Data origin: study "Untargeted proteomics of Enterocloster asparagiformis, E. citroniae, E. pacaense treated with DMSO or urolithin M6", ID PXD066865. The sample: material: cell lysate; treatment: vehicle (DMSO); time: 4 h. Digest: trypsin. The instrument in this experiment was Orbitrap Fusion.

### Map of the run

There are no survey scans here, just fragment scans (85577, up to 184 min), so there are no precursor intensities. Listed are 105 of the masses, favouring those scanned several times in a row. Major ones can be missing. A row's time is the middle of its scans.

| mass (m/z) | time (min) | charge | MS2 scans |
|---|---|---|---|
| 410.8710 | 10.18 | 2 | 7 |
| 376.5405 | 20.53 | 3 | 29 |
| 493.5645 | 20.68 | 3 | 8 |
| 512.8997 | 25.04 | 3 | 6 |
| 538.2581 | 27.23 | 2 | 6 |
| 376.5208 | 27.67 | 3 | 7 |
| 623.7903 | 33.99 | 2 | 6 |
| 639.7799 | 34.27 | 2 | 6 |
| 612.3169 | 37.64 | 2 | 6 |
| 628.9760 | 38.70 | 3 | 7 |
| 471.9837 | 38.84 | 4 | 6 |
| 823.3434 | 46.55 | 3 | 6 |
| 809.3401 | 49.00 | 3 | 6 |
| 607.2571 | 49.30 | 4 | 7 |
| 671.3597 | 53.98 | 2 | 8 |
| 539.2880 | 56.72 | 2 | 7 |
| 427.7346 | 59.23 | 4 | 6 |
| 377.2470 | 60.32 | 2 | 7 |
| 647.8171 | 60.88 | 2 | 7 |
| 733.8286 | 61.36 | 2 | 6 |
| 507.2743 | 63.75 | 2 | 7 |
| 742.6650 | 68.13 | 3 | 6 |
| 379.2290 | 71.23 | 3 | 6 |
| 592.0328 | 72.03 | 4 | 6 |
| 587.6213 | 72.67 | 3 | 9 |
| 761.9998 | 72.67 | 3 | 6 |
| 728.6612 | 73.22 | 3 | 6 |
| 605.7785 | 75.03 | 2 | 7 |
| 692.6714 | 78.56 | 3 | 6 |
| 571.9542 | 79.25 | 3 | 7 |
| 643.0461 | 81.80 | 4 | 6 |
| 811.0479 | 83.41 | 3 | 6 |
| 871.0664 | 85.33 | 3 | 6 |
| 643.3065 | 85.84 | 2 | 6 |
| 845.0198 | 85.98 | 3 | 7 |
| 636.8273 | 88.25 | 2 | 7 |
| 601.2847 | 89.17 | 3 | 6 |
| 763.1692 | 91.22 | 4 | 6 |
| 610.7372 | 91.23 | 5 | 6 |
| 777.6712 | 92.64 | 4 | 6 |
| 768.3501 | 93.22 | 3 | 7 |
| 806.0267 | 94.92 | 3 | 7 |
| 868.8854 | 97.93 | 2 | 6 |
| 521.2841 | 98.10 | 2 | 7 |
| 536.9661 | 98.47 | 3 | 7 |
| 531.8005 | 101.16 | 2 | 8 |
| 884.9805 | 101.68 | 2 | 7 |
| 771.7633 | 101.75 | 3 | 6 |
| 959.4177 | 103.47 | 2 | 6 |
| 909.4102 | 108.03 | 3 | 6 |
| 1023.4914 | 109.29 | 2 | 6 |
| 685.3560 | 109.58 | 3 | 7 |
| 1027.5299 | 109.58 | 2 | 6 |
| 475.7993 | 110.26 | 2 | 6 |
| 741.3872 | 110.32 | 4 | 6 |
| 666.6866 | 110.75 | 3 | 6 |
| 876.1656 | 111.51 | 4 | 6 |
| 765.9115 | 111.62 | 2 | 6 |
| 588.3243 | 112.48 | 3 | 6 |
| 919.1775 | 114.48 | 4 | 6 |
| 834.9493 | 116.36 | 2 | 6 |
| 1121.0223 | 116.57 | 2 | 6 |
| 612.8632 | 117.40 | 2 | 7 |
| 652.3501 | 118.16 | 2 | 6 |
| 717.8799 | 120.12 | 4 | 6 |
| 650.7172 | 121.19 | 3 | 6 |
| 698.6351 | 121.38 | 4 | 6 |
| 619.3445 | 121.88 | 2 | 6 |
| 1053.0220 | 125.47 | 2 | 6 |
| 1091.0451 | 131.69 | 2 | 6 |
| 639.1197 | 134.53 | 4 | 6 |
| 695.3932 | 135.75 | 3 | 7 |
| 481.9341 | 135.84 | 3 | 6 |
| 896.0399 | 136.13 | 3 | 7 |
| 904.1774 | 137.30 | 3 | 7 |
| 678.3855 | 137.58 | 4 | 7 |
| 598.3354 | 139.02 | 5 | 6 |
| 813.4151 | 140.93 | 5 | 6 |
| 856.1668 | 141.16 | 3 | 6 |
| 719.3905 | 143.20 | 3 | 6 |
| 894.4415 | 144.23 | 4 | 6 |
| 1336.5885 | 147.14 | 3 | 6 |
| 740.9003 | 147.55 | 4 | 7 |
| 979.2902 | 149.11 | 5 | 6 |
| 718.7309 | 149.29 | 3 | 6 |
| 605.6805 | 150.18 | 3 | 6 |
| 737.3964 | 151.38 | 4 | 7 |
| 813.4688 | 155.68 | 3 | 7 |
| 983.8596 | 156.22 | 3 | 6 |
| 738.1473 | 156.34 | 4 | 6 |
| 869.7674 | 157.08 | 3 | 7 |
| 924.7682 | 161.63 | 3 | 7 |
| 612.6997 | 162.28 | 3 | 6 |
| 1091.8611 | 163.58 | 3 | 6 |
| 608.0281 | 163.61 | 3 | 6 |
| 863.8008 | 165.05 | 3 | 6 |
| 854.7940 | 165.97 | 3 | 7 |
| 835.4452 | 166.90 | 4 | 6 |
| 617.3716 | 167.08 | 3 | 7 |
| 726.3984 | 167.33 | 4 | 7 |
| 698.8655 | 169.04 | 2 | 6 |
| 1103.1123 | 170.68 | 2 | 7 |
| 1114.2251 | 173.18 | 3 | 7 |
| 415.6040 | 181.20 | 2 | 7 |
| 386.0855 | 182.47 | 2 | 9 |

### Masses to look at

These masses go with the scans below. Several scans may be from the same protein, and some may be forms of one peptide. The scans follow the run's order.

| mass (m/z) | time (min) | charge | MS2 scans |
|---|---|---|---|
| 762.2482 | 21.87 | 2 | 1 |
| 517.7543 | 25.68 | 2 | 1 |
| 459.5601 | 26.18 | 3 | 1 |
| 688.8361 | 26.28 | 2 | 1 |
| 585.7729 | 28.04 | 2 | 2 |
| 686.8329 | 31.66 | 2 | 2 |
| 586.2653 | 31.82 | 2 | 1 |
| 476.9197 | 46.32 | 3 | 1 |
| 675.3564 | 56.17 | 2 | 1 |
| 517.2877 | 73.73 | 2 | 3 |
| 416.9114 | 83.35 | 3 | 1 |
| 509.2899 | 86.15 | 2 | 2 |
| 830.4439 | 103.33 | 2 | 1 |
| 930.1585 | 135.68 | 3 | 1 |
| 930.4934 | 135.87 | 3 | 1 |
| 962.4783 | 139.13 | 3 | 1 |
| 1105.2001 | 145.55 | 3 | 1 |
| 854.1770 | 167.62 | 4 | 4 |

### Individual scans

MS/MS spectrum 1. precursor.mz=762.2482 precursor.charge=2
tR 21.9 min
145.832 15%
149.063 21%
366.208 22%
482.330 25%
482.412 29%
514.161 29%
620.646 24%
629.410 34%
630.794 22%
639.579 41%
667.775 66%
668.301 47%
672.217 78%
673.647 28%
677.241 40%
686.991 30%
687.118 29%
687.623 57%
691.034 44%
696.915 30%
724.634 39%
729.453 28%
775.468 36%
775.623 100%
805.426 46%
Best candidate: no confident match

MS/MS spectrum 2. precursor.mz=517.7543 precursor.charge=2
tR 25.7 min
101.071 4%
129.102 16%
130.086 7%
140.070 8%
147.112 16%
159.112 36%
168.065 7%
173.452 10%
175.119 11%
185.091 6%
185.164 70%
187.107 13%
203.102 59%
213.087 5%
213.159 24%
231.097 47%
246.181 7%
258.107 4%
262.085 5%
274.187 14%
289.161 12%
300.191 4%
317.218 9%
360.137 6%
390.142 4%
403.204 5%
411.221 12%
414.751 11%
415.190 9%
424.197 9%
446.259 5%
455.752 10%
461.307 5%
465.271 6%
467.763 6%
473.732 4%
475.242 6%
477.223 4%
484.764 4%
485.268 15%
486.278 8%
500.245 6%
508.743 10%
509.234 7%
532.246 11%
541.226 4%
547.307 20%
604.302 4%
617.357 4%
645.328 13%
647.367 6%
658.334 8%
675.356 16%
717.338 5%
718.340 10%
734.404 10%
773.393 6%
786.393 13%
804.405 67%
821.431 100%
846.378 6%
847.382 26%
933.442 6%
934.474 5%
Best candidate: TEEQTEAVK (confident)
Protein: ABC transporter, solute-binding protein (CLOSTASPAR_02618, C0D037, [Clostridium] asparagiforme)
Ion assignments: Q immonium 101.071, y1-H2O 129.102, y1-NH3 130.086, y1 147.112, a2 203.102, b2-H2O 213.087, b2 231.097, y2 246.181, y3-NH3 300.191, y3 317.218, b3 360.137, y4 446.259, parent-H2O²⁺ 508.743, parent-NH3²⁺ 509.234, y5 547.307, y6-NH3 658.334, y7-H2O 786.393, y7 804.405, y8 933.442
Probable co-eluting peptide: VISSADSKVK, 2+, precursor 517.30. Ions: b2 213.159, y4 461.307, y6 647.367, y7 734.404, y8 821.431

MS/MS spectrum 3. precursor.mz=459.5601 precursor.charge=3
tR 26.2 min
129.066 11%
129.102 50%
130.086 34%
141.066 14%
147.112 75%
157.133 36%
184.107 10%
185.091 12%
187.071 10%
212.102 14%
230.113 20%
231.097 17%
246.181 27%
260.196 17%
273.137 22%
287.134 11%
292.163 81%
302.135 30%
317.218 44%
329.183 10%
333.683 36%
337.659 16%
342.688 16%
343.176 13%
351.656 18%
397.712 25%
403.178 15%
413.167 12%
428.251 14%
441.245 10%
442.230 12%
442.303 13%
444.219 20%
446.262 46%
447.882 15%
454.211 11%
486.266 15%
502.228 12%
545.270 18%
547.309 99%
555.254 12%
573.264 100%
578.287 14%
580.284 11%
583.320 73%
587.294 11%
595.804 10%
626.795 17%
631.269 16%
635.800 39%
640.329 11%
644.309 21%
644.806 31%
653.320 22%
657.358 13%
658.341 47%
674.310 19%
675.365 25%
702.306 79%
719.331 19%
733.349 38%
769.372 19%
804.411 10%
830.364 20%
Against scan 2, this peptide measures about 342.16 Da heavier. The peaks in common include scan 2's y1, y2, y3, y4, y5 and y7. Moved by the same mass: that scan's b2 to 573.264 (b5 here), b3 to 702.306 (b6 here).
Best candidate: ADRTEEQTEAVK (confident)
Protein: ABC transporter, solute-binding protein (CLOSTASPAR_02618, C0D037, [Clostridium] asparagiforme)
Ion assignments: y1-H2O 129.102, y1-NH3 130.086, y1 147.112, b2 187.071, int(QT-H2O) 212.102, int(QT) 230.113, int(TE) 231.097, y2 246.181, b5²⁺ 287.134, int(TEA) 302.135, y3 317.218, y6-H2O²⁺ 329.183, b3 343.176, b6²⁺ 351.656, y4-H2O 428.251, b4 444.219, y4 446.262, int(DRTE) 502.228, a5 545.270, y5 547.309, b5-H2O 555.254, b5 573.264, y10-NH3²⁺ 587.294, y10²⁺ 595.804, y11-H2O²⁺ 644.309, y11-NH3²⁺ 644.806, y11²⁺ 653.320, y6-H2O 657.358, y6-NH3 658.341, a6 674.310, y6 675.365, b6 702.306, y7 804.411, b7 830.364

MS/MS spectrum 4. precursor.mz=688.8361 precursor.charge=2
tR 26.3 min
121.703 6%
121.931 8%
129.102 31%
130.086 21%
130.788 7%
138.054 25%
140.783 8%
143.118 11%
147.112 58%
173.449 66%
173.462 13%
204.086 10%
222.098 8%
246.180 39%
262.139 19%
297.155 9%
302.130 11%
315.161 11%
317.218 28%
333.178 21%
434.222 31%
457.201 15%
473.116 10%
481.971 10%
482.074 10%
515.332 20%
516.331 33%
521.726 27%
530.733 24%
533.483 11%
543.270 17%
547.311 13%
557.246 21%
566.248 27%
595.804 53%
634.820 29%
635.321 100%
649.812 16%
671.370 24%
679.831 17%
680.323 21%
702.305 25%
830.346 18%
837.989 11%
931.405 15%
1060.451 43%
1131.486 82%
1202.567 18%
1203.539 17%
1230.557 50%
Same neutral mass as scan 3, in a different charge state and at about the same time. Recurring here: that scan's b6, y1, y2, y3, y5 and y10²⁺.
Best candidate: ADRTEEQTEAVK (confident)
Protein: ABC transporter, solute-binding protein (CLOSTASPAR_02618, C0D037, [Clostridium] asparagiforme)
Ion assignments: y1-H2O 129.102, y1-NH3 130.086, y1 147.112, y2 246.180, y3 317.218, b8-H2O²⁺ 457.201, b9-H2O²⁺ 521.726, b9²⁺ 530.733, y5 547.311, b10-H2O²⁺ 557.246, b10²⁺ 566.248, y10²⁺ 595.804, parent-H2O²⁺ 679.831, parent-NH3²⁺ 680.323, b6 702.305, b8 931.405, b9 1060.451, b10 1131.486, a11 1202.567, b11 1230.557

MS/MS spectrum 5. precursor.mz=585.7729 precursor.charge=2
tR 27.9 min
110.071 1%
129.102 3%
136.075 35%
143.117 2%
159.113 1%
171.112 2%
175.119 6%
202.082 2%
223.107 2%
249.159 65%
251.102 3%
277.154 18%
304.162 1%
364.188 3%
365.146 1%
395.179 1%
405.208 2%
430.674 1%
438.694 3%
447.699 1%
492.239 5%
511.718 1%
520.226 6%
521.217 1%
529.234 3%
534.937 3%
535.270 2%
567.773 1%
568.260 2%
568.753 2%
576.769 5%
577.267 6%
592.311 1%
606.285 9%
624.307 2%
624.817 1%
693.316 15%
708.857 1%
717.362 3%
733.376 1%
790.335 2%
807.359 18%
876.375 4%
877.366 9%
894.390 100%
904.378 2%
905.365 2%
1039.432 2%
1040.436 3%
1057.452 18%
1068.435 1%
Best candidate: IYSNSNSTER (confident)
Protein: ABC transporter, solute-binding protein (CLOSTASPAR_02618, C0D037, [Clostridium] asparagiforme)
Ion assignments: Y immonium 136.075, y1 175.119, int(SN) 202.082, int(YS-CO) 223.107, a2 249.159, int(YS) 251.102, b2 277.154, y2 304.162, b3 364.188, int(YSN) 365.146, y7-H2O²⁺ 395.179, y3 405.208, y8-H2O²⁺ 438.694, y8²⁺ 447.699, y4 492.239, y9-H2O²⁺ 520.226, y9²⁺ 529.234, parent-H2O²⁺ 576.769, parent-NH3²⁺ 577.267, y5 606.285, y6 693.316, y7-NH3 790.335, y7 807.359, y8-H2O 876.375, y8-NH3 877.366, y8 894.390, y9-H2O 1039.432, y9-NH3 1040.436, y9 1057.452

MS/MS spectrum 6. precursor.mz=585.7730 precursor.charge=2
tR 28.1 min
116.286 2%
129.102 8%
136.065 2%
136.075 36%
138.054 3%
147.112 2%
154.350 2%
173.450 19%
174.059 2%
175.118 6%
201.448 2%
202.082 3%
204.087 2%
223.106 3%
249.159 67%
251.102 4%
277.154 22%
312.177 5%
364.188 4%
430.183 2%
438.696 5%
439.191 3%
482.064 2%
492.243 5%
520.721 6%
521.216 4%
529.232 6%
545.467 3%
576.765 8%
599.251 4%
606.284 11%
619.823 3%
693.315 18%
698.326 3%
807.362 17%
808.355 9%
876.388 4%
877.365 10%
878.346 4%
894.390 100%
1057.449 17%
Same precursor as scan 5 and at about the same time. The peaks in common include that scan's y1, y4, y5, y6, y7, y8, y9 and y9²⁺.
Best candidate: IYSNSNSTER (confident)
Protein: ABC transporter, solute-binding protein (CLOSTASPAR_02618, C0D037, [Clostridium] asparagiforme)
Ion assignments: Y immonium 136.075, y1 175.118, int(SN) 202.082, int(YS-CO) 223.106, a2 249.159, int(YS) 251.102, b2 277.154, b3 364.188, y8-H2O²⁺ 438.696, y8-NH3²⁺ 439.191, y4 492.243, y9-NH3²⁺ 520.721, y9²⁺ 529.232, parent-H2O²⁺ 576.765, y5 606.284, y6 693.315, y7 807.362, y8-H2O 876.388, y8-NH3 877.365, y8 894.390, y9 1057.449

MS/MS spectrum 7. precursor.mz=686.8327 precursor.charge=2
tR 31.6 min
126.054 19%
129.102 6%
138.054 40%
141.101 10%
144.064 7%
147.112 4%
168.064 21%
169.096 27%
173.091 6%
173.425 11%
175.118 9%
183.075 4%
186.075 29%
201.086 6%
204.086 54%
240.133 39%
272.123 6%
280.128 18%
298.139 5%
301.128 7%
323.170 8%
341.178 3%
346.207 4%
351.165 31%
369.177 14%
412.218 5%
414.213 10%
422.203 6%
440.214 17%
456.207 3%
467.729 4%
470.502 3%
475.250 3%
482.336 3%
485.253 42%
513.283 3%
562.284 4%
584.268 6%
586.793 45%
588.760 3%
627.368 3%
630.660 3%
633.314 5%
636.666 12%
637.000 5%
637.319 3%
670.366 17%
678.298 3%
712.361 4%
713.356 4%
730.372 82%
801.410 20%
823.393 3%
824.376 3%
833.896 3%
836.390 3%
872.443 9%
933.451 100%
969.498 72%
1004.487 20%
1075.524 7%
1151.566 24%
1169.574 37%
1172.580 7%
Best candidate: EAPAAPAS[+203.0794]EAQK (probable)
Protein: ABC transporter, solute-binding protein (CLOSTASPAR_02618, C0D037, [Clostridium] asparagiforme)
Ion assignments: y1-H2O 129.102, HexNAc fragment oxonium 138.054, int(AP-CO) 141.101, HexNAc fragment oxonium 144.064, y1 147.112, HexNAc-2H2O oxonium 168.064, int(AP) 169.096, a2 173.091, b2-H2O 183.075, HexNAc-H2O oxonium 186.075, b2 201.086, HexNAc oxonium 204.086, int(APA) 240.133, b3-H2O 280.128, b3 298.139, y3 346.207, b4-H2O 351.165, b4 369.177, a5 412.218, b5-H2O 422.203, b5 440.214, int(PASEA) 456.207, y4 475.250, y10²⁺ 485.253, y5 562.284, int(PASEAQ) 584.268, y6 633.314, y7-H2O 712.361, y7 730.372, y8 801.410, b9 824.376, y9 872.443, y10 969.498, Y0 1169.574

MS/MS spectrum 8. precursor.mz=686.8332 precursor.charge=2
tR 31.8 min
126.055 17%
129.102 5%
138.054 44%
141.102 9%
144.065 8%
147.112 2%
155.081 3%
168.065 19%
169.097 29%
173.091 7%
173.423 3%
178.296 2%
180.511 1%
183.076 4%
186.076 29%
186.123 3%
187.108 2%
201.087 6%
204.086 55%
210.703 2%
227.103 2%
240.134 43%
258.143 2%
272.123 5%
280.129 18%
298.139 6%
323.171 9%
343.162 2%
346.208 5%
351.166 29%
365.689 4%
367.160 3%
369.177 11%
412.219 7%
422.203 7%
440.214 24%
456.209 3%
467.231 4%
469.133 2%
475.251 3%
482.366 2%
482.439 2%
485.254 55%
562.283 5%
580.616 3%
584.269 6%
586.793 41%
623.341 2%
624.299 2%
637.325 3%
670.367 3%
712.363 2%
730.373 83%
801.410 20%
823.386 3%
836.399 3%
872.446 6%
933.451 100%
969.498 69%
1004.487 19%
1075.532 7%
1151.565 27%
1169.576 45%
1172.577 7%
Best candidate: EAPAAPAS[+203.0794]EAQK (probable)
Protein: ABC transporter, solute-binding protein (CLOSTASPAR_02618, C0D037, [Clostridium] asparagiforme)
Ion assignments: y1-H2O 129.102, HexNAc fragment oxonium 138.054, int(AP-CO) 141.102, HexNAc fragment oxonium 144.065, y1 147.112, HexNAc-2H2O oxonium 168.065, int(AP) 169.097, a2 173.091, b2-H2O 183.076, HexNAc-H2O oxonium 186.076, b2 201.087, HexNAc oxonium 204.086, int(APA) 240.134, y2-NH3 258.143, b3-H2O 280.129, b3 298.139, y3 346.208, b4-H2O 351.166, y7²⁺ 365.689, b4 369.177, a5 412.219, b5-H2O 422.203, b5 440.214, int(PASEA) 456.209, y4 475.251, y10²⁺ 485.254, y5 562.283, int(PASEAQ) 584.269, y7-H2O 712.363, y7 730.373, y8 801.410, y9 872.446, y10 969.498, Y0 1169.576

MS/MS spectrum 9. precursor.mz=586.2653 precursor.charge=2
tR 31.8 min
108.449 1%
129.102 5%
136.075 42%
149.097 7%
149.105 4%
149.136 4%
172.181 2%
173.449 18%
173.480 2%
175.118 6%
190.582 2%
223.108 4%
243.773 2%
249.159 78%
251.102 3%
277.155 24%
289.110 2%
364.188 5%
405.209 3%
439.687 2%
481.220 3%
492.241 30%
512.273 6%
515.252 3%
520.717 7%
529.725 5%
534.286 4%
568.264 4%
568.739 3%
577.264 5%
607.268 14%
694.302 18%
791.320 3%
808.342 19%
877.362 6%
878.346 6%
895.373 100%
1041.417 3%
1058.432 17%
Against scan 6, the neutral mass is about 0.98 Da heavier. The peaks in common include that scan's b2, b3, y1 and y4. Shifted by that mass: that scan's y5 to 607.268, y6 to 694.302, y7 to 808.342, y8 to 895.373, y9 to 1058.432.
Best candidate: IYSNSN[+0.9840]STER (confident)
Protein: ABC transporter, solute-binding protein (CLOSTASPAR_02618, C0D037, [Clostridium] asparagiforme)
Ion assignments: Y immonium 136.075, y1 175.118, int(YS-CO) 223.108, a2 249.159, int(YS) 251.102, b2 277.155, b3 364.188, y3 405.209, y4 492.241, y9-H2O²⁺ 520.717, y9²⁺ 529.725, parent-H2O²⁺ 577.264, y5 607.268, y6 694.302, y7-NH3 791.320, y7 808.342, y8-H2O 877.362, y8-NH3 878.346, y8 895.373, y9-NH3 1041.417, y9 1058.432

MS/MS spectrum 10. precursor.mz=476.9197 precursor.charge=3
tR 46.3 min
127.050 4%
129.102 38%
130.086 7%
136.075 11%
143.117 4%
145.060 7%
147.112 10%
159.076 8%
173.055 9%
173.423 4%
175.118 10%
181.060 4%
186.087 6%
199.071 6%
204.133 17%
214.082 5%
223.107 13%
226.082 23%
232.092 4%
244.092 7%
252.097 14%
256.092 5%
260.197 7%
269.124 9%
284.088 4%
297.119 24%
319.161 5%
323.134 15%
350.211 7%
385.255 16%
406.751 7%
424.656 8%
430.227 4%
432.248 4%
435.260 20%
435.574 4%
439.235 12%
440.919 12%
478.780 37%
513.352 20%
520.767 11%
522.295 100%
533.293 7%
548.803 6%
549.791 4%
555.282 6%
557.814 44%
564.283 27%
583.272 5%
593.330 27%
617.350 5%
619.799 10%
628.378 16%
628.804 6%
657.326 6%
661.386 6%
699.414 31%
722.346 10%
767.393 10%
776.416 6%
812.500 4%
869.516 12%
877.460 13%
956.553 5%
Best candidate: ENAASSGLADKPIR (confident)
Protein: S-adenosylmethionine-dependent methyltransferase domain-containing protein (CLOSTASPAR_00993, C0CVJ0, [Clostridium] asparagiforme)
Ion assignments: int(SG-H2O) 127.050, int(SG) 145.060, int(AS) 159.076, y1 175.118, int(NA) 186.087, int(SSG-H2O) 214.082, b2-H2O 226.082, int(SSG) 232.092, b2 244.092, b3-H2O 297.119, y6²⁺ 350.211, y3 385.255, y7²⁺ 406.751, y8²⁺ 435.260, y9²⁺ 478.780, y4 513.352, y10²⁺ 522.295, y11-H2O²⁺ 548.803, y11²⁺ 557.814, y12²⁺ 593.330, y5 628.378, y6 699.414, y7 812.500, y8 869.516, y9 956.553

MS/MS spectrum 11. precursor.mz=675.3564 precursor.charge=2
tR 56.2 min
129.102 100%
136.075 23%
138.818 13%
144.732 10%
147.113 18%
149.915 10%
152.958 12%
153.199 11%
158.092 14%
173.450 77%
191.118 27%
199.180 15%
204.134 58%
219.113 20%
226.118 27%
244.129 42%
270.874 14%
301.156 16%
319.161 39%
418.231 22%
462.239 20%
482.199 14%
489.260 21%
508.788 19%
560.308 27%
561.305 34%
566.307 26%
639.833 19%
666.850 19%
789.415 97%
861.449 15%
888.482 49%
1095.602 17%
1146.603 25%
Best candidate: AFDKVTQAAVDGK (confident)
Protein: Extracellular solute-binding protein (GPL26_01305, A0AA41FAY6, Enterocloster citroniae)
Ion assignments: y1-H2O 129.102, y1 147.113, a2 191.118, y2 204.134, b2 219.113, int(DK) 244.129, y3-H2O 301.156, y3 319.161, y4 418.231, b4 462.239, y5 489.260, y10²⁺ 508.788, y6 560.308, b5 561.305, y11²⁺ 566.307, y12²⁺ 639.833, parent-NH3²⁺ 666.850, y8 789.415, b8 861.449, y9 888.482

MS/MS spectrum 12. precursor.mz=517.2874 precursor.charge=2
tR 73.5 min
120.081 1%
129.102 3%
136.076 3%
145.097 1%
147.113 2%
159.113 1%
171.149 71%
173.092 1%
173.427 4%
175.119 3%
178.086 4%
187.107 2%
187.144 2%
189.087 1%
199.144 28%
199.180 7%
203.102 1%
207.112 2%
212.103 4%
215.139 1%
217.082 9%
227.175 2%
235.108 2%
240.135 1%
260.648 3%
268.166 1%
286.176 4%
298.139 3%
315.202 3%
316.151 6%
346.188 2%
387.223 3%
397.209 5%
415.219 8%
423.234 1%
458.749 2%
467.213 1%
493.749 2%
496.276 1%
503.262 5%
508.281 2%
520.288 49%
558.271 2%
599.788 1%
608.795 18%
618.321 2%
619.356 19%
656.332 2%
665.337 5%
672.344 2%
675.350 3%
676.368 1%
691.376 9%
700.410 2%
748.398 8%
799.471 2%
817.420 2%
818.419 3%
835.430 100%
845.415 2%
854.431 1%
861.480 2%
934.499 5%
Best candidate: VVSEVPFTR (confident)
Protein: Cysteine desulfurase IscS (nifS, A0AA41FK07, Enterocloster citroniae)
Ion assignments: F immonium 120.081, int(VS-CO) 159.113, a2 171.149, y1 175.119, int(VS) 187.107, int(SE-CO) 189.087, b2 199.144, int(SE) 217.082, y4²⁺ 260.648, b3-H2O 268.166, b3 286.176, int(VSE-H2O) 298.139, int(VSE) 316.151, a4 387.223, b4-H2O 397.209, b4 415.219, y3 423.234, y8-H2O²⁺ 458.749, b5-H2O 496.276, y4-NH3 503.262, parent-H2O²⁺ 508.281, y4 520.288, y5 619.356, y6 748.398, y7-H2O 817.420, y7 835.430, y8 934.499

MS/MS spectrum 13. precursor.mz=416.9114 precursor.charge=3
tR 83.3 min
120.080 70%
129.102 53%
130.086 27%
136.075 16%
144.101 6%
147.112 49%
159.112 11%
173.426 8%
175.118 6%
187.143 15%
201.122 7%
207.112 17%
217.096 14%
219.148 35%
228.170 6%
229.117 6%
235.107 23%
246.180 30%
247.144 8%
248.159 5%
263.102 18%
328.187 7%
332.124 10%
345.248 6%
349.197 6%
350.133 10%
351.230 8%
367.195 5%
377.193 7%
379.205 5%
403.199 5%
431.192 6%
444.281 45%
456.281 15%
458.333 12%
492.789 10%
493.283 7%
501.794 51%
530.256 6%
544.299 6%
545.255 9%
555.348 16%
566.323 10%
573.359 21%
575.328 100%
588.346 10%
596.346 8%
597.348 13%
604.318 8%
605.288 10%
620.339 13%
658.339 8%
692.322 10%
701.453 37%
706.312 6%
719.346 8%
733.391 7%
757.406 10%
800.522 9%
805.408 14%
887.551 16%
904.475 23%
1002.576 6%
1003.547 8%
Best candidate: VFDSVKDIVVK (confident)
Protein: cysteine desulfurase (CLOSTASPAR_01534, C0CX13, [Clostridium] asparagiforme)
Ion assignments: F immonium 120.080, y1-H2O 129.102, y1-NH3 130.086, y1 147.112, int(DI-CO) 201.122, a2 219.148, y2-H2O 228.170, int(DI) 229.117, int(FD-CO) 235.107, y2 246.180, b2 247.144, int(FD) 263.102, int(DIV) 328.187, int(FDS-H2O) 332.124, y3 345.248, int(FDS) 350.133, y6²⁺ 351.230, b4-H2O 431.192, y8²⁺ 444.281, int(VKDI) 456.281, y4 458.333, y9-H2O²⁺ 492.789, y9-NH3²⁺ 493.283, y9²⁺ 501.794, b5-H2O 530.256, y5-H2O 555.348, y10-H2O²⁺ 566.323, y5 573.359, y10²⁺ 575.328, y6 701.453, y7 800.522, y8 887.551, b8 904.475, y9 1002.576, b9 1003.547

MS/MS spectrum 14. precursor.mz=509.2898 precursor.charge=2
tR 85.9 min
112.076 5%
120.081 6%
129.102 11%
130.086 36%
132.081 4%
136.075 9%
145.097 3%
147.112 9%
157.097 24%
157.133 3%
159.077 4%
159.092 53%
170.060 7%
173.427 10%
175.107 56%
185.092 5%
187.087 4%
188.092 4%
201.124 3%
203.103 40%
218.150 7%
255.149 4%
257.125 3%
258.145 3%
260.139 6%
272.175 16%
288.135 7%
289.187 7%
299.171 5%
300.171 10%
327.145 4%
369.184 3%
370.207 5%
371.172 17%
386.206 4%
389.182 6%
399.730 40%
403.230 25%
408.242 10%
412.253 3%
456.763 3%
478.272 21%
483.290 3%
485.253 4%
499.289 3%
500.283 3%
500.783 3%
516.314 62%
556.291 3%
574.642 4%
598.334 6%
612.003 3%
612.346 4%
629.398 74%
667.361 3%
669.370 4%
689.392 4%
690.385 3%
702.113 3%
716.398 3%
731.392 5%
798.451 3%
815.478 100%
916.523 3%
Best candidate: TTWLINAAK (confident)
Protein: ABC transporter, solute-binding protein (CLOSTASPAR_02618, C0D037, [Clostridium] asparagiforme)
Ion assignments: y1-H2O 129.102, y1-NH3 130.086, y1 147.112, W immonium 159.092, a2 175.107, b2-H2O 185.092, y2-NH3 201.124, b2 203.103, y2 218.150, int(NAA) 257.125, int(TW-CO) 260.139, int(WL-CO) 272.175, int(TW) 288.135, y3 289.187, int(INA) 299.171, int(WL) 300.171, int(INAA) 370.207, b3-H2O 371.172, y4-NH3 386.206, b3 389.182, y7-NH3²⁺ 399.730, y4 403.230, y7²⁺ 408.242, int(LINA) 412.253, y5-NH3 499.289, parent-H2O²⁺ 500.283, parent-H2O²⁺ isotope 500.783, y5 516.314, y6 629.398, y7-NH3 798.451, y7 815.478, y8 916.523

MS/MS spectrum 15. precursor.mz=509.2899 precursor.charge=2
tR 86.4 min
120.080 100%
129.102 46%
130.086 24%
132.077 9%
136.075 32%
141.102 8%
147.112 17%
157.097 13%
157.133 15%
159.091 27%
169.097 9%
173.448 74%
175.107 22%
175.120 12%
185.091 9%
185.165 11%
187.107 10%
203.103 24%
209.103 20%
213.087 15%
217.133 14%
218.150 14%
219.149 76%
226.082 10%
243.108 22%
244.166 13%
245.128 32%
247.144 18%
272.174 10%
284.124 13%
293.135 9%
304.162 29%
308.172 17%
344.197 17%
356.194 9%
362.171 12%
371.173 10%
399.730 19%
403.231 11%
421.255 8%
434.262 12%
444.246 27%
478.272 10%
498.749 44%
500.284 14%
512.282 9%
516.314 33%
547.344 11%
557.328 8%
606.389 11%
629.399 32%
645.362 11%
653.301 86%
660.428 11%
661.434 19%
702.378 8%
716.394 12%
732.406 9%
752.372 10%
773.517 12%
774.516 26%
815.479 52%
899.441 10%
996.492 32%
The same precursor as scan 14 and at about the same time. Recurring here: scan 14's b2, y1, y2, y4, y5, y6 and y7.
Best candidate: TTWLINAAK (confident)
Protein: ABC transporter, solute-binding protein (CLOSTASPAR_02618, C0D037, [Clostridium] asparagiforme)
Ion assignments: y1-H2O 129.102, y1-NH3 130.086, y1 147.112, W immonium 159.091, a2 175.107, b2-H2O 185.091, b2 203.103, y2 218.150, b3-H2O 371.173, y7-NH3²⁺ 399.730, y4 403.231, parent-H2O²⁺ 500.284, y5 516.314, y6 629.399, y7 815.479

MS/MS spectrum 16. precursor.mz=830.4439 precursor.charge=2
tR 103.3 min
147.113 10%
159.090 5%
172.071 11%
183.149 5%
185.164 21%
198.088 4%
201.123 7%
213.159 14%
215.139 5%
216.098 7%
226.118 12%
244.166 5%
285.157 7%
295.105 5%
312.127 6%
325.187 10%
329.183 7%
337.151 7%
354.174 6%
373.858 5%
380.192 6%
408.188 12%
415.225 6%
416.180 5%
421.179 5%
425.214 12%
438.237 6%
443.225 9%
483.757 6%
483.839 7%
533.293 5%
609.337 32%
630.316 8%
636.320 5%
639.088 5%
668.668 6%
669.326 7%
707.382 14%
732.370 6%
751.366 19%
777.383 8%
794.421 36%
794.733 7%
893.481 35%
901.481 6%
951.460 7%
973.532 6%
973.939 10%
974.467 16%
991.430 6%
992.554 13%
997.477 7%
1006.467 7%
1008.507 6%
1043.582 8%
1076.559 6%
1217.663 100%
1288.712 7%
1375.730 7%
Best candidate: GNLSAPQVVSASFAGVR (confident)
Protein: cysteine desulfurase (CLOSTASPAR_01534, C0CX13, [Clostridium] asparagiforme)
Ion assignments: b2 172.071, int(LS) 201.123, int(PQ) 226.118, b3 285.157, int(PQV) 325.187, b4-H2O 354.174, b5-H2O 425.214, y9-H2O²⁺ 438.237, b5 443.225, y12²⁺ 609.337, y7 707.382, y8-NH3 777.383, y8 794.421, y9 893.481, y10 992.554, y12 1217.663, y13 1288.712, y14 1375.730

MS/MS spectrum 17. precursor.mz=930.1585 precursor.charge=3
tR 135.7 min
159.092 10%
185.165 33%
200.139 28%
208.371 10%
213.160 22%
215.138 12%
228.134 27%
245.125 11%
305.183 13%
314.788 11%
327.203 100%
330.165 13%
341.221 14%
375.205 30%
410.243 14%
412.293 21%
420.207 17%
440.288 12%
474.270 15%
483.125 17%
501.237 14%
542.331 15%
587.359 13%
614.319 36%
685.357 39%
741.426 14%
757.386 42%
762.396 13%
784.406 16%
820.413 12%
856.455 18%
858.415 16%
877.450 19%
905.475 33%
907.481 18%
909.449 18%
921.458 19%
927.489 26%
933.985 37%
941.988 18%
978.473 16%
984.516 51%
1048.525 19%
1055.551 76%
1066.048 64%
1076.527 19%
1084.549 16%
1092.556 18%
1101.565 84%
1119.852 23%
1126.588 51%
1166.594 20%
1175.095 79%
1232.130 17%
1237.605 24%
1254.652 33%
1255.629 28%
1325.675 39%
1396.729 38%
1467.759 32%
Best candidate: VLNLFAYTGGATLAAAQAGAAVTHVDASK (confident)
Protein: S-adenosylmethionine-dependent methyltransferase domain-containing protein (CLOSTASPAR_00993, C0CVJ0, [Clostridium] asparagiforme)
Ion assignments: a2 185.165, int(LN-CO) 200.139, b2 213.160, int(TL) 215.138, int(LN) 228.134, y3 305.183, b3 327.203, int(LNL) 341.221, int(NLF) 375.205, a4 412.293, y4 420.207, b4 440.288, b5 587.359, y7 757.386, y8 856.455, y20²⁺ 905.475, y9 927.489, y21²⁺ 933.985, y22²⁺ 984.516, y11 1055.551, y23²⁺ 1066.048, y24-H2O²⁺ 1092.556, y24²⁺ 1101.565, y12 1126.588, y25-NH3²⁺ 1166.594, y25²⁺ 1175.095, y13-NH3 1237.605, y13 1254.652, y14 1325.675, y15 1396.729, y16 1467.759

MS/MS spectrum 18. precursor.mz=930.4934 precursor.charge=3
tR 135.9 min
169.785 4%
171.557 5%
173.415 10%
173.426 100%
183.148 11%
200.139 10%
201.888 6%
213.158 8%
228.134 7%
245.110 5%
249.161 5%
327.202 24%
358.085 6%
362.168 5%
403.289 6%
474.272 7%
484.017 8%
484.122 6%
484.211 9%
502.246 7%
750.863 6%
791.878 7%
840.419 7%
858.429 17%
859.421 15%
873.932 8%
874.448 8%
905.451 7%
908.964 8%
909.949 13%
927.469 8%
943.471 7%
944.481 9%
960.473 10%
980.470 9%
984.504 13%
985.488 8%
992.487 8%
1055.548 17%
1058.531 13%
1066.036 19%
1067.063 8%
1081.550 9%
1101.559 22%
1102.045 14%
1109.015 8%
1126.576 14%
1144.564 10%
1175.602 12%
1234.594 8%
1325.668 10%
Best candidate: VLNLFAYTGGATLAAAQAGAAVTHVDASK selected as M+1 (probable)
Protein: S-adenosylmethionine-dependent methyltransferase domain-containing protein (CLOSTASPAR_00993, C0CVJ0, [Clostridium] asparagiforme)
Ion assignments: b2 213.158, b3 327.202, y5-NH3 502.246, y9 927.469, y22²⁺ 984.504, y11 1055.548, y23²⁺ 1066.036, y24²⁺ 1101.559, y12 1126.576, y14 1325.668

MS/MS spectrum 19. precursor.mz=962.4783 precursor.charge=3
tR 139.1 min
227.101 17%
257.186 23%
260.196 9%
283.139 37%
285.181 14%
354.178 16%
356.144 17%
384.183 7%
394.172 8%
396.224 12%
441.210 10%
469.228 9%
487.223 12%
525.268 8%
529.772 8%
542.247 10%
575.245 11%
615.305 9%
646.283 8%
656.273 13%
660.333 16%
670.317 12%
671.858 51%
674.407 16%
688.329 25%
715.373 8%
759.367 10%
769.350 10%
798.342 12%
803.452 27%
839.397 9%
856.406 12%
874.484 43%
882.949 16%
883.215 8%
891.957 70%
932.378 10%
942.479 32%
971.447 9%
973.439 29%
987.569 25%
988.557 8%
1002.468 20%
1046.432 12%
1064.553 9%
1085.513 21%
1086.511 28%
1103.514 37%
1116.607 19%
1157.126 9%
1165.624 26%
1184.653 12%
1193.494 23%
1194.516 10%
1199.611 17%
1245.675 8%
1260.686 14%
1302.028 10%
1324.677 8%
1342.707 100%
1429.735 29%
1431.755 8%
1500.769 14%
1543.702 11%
Best candidate: YEGGPAIAGWTPGQASPEELAETAELIK (confident)
Protein: Histidine triad domain protein (CLOSTASPAR_00735, C0CUP3, [Clostridium] asparagiforme)
Ion assignments: int(PE) 227.101, y2 260.196, int(PGQ) 283.139, int(PGQA) 354.178, int(PEE) 356.144, int(PGQAS) 441.210, int(PEEL) 469.228, b6 575.245, a7 660.333, b7-H2O 670.317, y12²⁺ 671.858, y6 674.407, b7 688.329, y13²⁺ 715.373, b8 759.367, y7 803.452, y8 874.484, y17-H2O²⁺ 882.949, y17²⁺ 891.957, y18²⁺ 942.479, y9 987.569, b10 1002.468, b11-H2O 1085.513, b11-H2O isotope 1086.511, b11 1103.514, y10 1116.607, y12 1342.707, y13 1429.735, y14 1500.769, b16 1543.702

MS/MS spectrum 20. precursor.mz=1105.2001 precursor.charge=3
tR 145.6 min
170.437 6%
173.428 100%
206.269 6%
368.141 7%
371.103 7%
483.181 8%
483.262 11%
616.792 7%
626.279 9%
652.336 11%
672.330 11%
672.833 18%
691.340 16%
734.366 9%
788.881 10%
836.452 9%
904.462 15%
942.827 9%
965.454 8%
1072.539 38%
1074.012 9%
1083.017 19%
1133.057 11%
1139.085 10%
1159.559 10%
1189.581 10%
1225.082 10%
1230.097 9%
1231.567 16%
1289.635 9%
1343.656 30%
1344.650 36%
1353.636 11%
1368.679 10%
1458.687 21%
Best candidate: VGGTTNANINSAMLYSFIDPSSPAGGVSVDGWK selected as M+1 (probable)
Protein: ABC transporter, solute-binding protein (CLOSTASPAR_02618, C0D037, [Clostridium] asparagiforme)
Ion assignments: y14²⁺ 672.330, y14²⁺ isotope 672.833, y6 691.340, y9 904.462, y11 1072.539, y12 1159.559, b13 1231.567, y14 1343.656, b14 1344.650, y15 1458.687

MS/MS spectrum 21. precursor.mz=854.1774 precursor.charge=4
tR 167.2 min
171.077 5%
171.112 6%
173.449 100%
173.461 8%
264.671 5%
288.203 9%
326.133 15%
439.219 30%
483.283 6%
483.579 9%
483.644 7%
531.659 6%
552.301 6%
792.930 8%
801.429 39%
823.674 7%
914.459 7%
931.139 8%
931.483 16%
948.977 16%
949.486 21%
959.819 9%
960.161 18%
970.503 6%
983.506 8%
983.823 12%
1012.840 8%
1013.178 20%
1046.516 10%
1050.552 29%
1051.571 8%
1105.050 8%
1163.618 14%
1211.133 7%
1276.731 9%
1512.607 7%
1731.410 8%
Best candidate: unassigned

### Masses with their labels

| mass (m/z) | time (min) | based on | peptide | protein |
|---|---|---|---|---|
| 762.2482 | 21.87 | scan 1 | unknown | - |
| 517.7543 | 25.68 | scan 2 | TEEQTEAVK | ABC transporter, solute-binding protein (C0D037) |
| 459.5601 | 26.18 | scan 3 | ADRTEEQTEAVK | ABC transporter, solute-binding protein (C0D037) |
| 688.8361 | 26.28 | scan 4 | ADRTEEQTEAVK | ABC transporter, solute-binding protein (C0D037) |
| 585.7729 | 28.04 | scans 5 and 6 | IYSNSNSTER | ABC transporter, solute-binding protein (C0D037) |
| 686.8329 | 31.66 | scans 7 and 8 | EAPAAPAS[+203.0794]EAQK | ABC transporter, solute-binding protein (C0D037) |
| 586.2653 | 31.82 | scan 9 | IYSNSN[+0.9840]STER | ABC transporter, solute-binding protein (C0D037) |
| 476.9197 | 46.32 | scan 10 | ENAASSGLADKPIR | S-adenosylmethionine-dependent methyltransferase domain-containing protein (C0CVJ0) |
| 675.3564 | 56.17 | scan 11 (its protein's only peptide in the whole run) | AFDKVTQAAVDGK | Extracellular solute-binding protein (A0AA41FAY6) (rests on one peptide) |
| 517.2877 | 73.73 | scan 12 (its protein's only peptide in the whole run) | VVSEVPFTR | nifS (rests on one peptide) |
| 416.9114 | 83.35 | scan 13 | VFDSVKDIVVK | cysteine desulfurase (C0CX13) |
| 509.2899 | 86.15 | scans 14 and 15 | TTWLINAAK | ABC transporter, solute-binding protein (C0D037) |
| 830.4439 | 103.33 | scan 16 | GNLSAPQVVSASFAGVR | cysteine desulfurase (C0CX13) |
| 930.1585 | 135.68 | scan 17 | VLNLFAYTGGATLAAAQAGAAVTHVDASK | S-adenosylmethionine-dependent methyltransferase domain-containing protein (C0CVJ0) |
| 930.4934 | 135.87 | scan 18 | VLNLFAYTGGATLAAAQAGAAVTHVDASK selected as M+1 | S-adenosylmethionine-dependent methyltransferase domain-containing protein (C0CVJ0) |
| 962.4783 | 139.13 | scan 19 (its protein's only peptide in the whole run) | YEGGPAIAGWTPGQASPEELAETAELIK | Histidine triad domain protein (C0CUP3) (rests on one peptide) |
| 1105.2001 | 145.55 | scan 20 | VGGTTNANINSAMLYSFIDPSSPAGGVSVDGWK selected as M+1 | ABC transporter, solute-binding protein (C0D037) |
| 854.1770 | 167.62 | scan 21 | unknown | - |

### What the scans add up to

- Scans 2, 3, 4, 5, 6, 7, 8, 9, 14, 15 and 20: 6 peptides of ABC transporter, solute-binding protein (CLOSTASPAR_02618, C0D037, [Clostridium] asparagiforme). These scans cover residues 25-36, 66-84, 203-235 and 319-330 of its 436 residues.
- Scans 10, 17 and 18: 2 peptides of S-adenosylmethionine-dependent methyltransferase domain-containing protein (CLOSTASPAR_00993, C0CVJ0, [Clostridium] asparagiforme). These scans cover residues 124-152 and 160-173 of its 292 residues.
- Scans 13 and 16: 2 peptides of cysteine desulfurase (CLOSTASPAR_01534, C0CX13, [Clostridium] asparagiforme). These scans cover residues 13-23 and 289-305 of its 371 residues.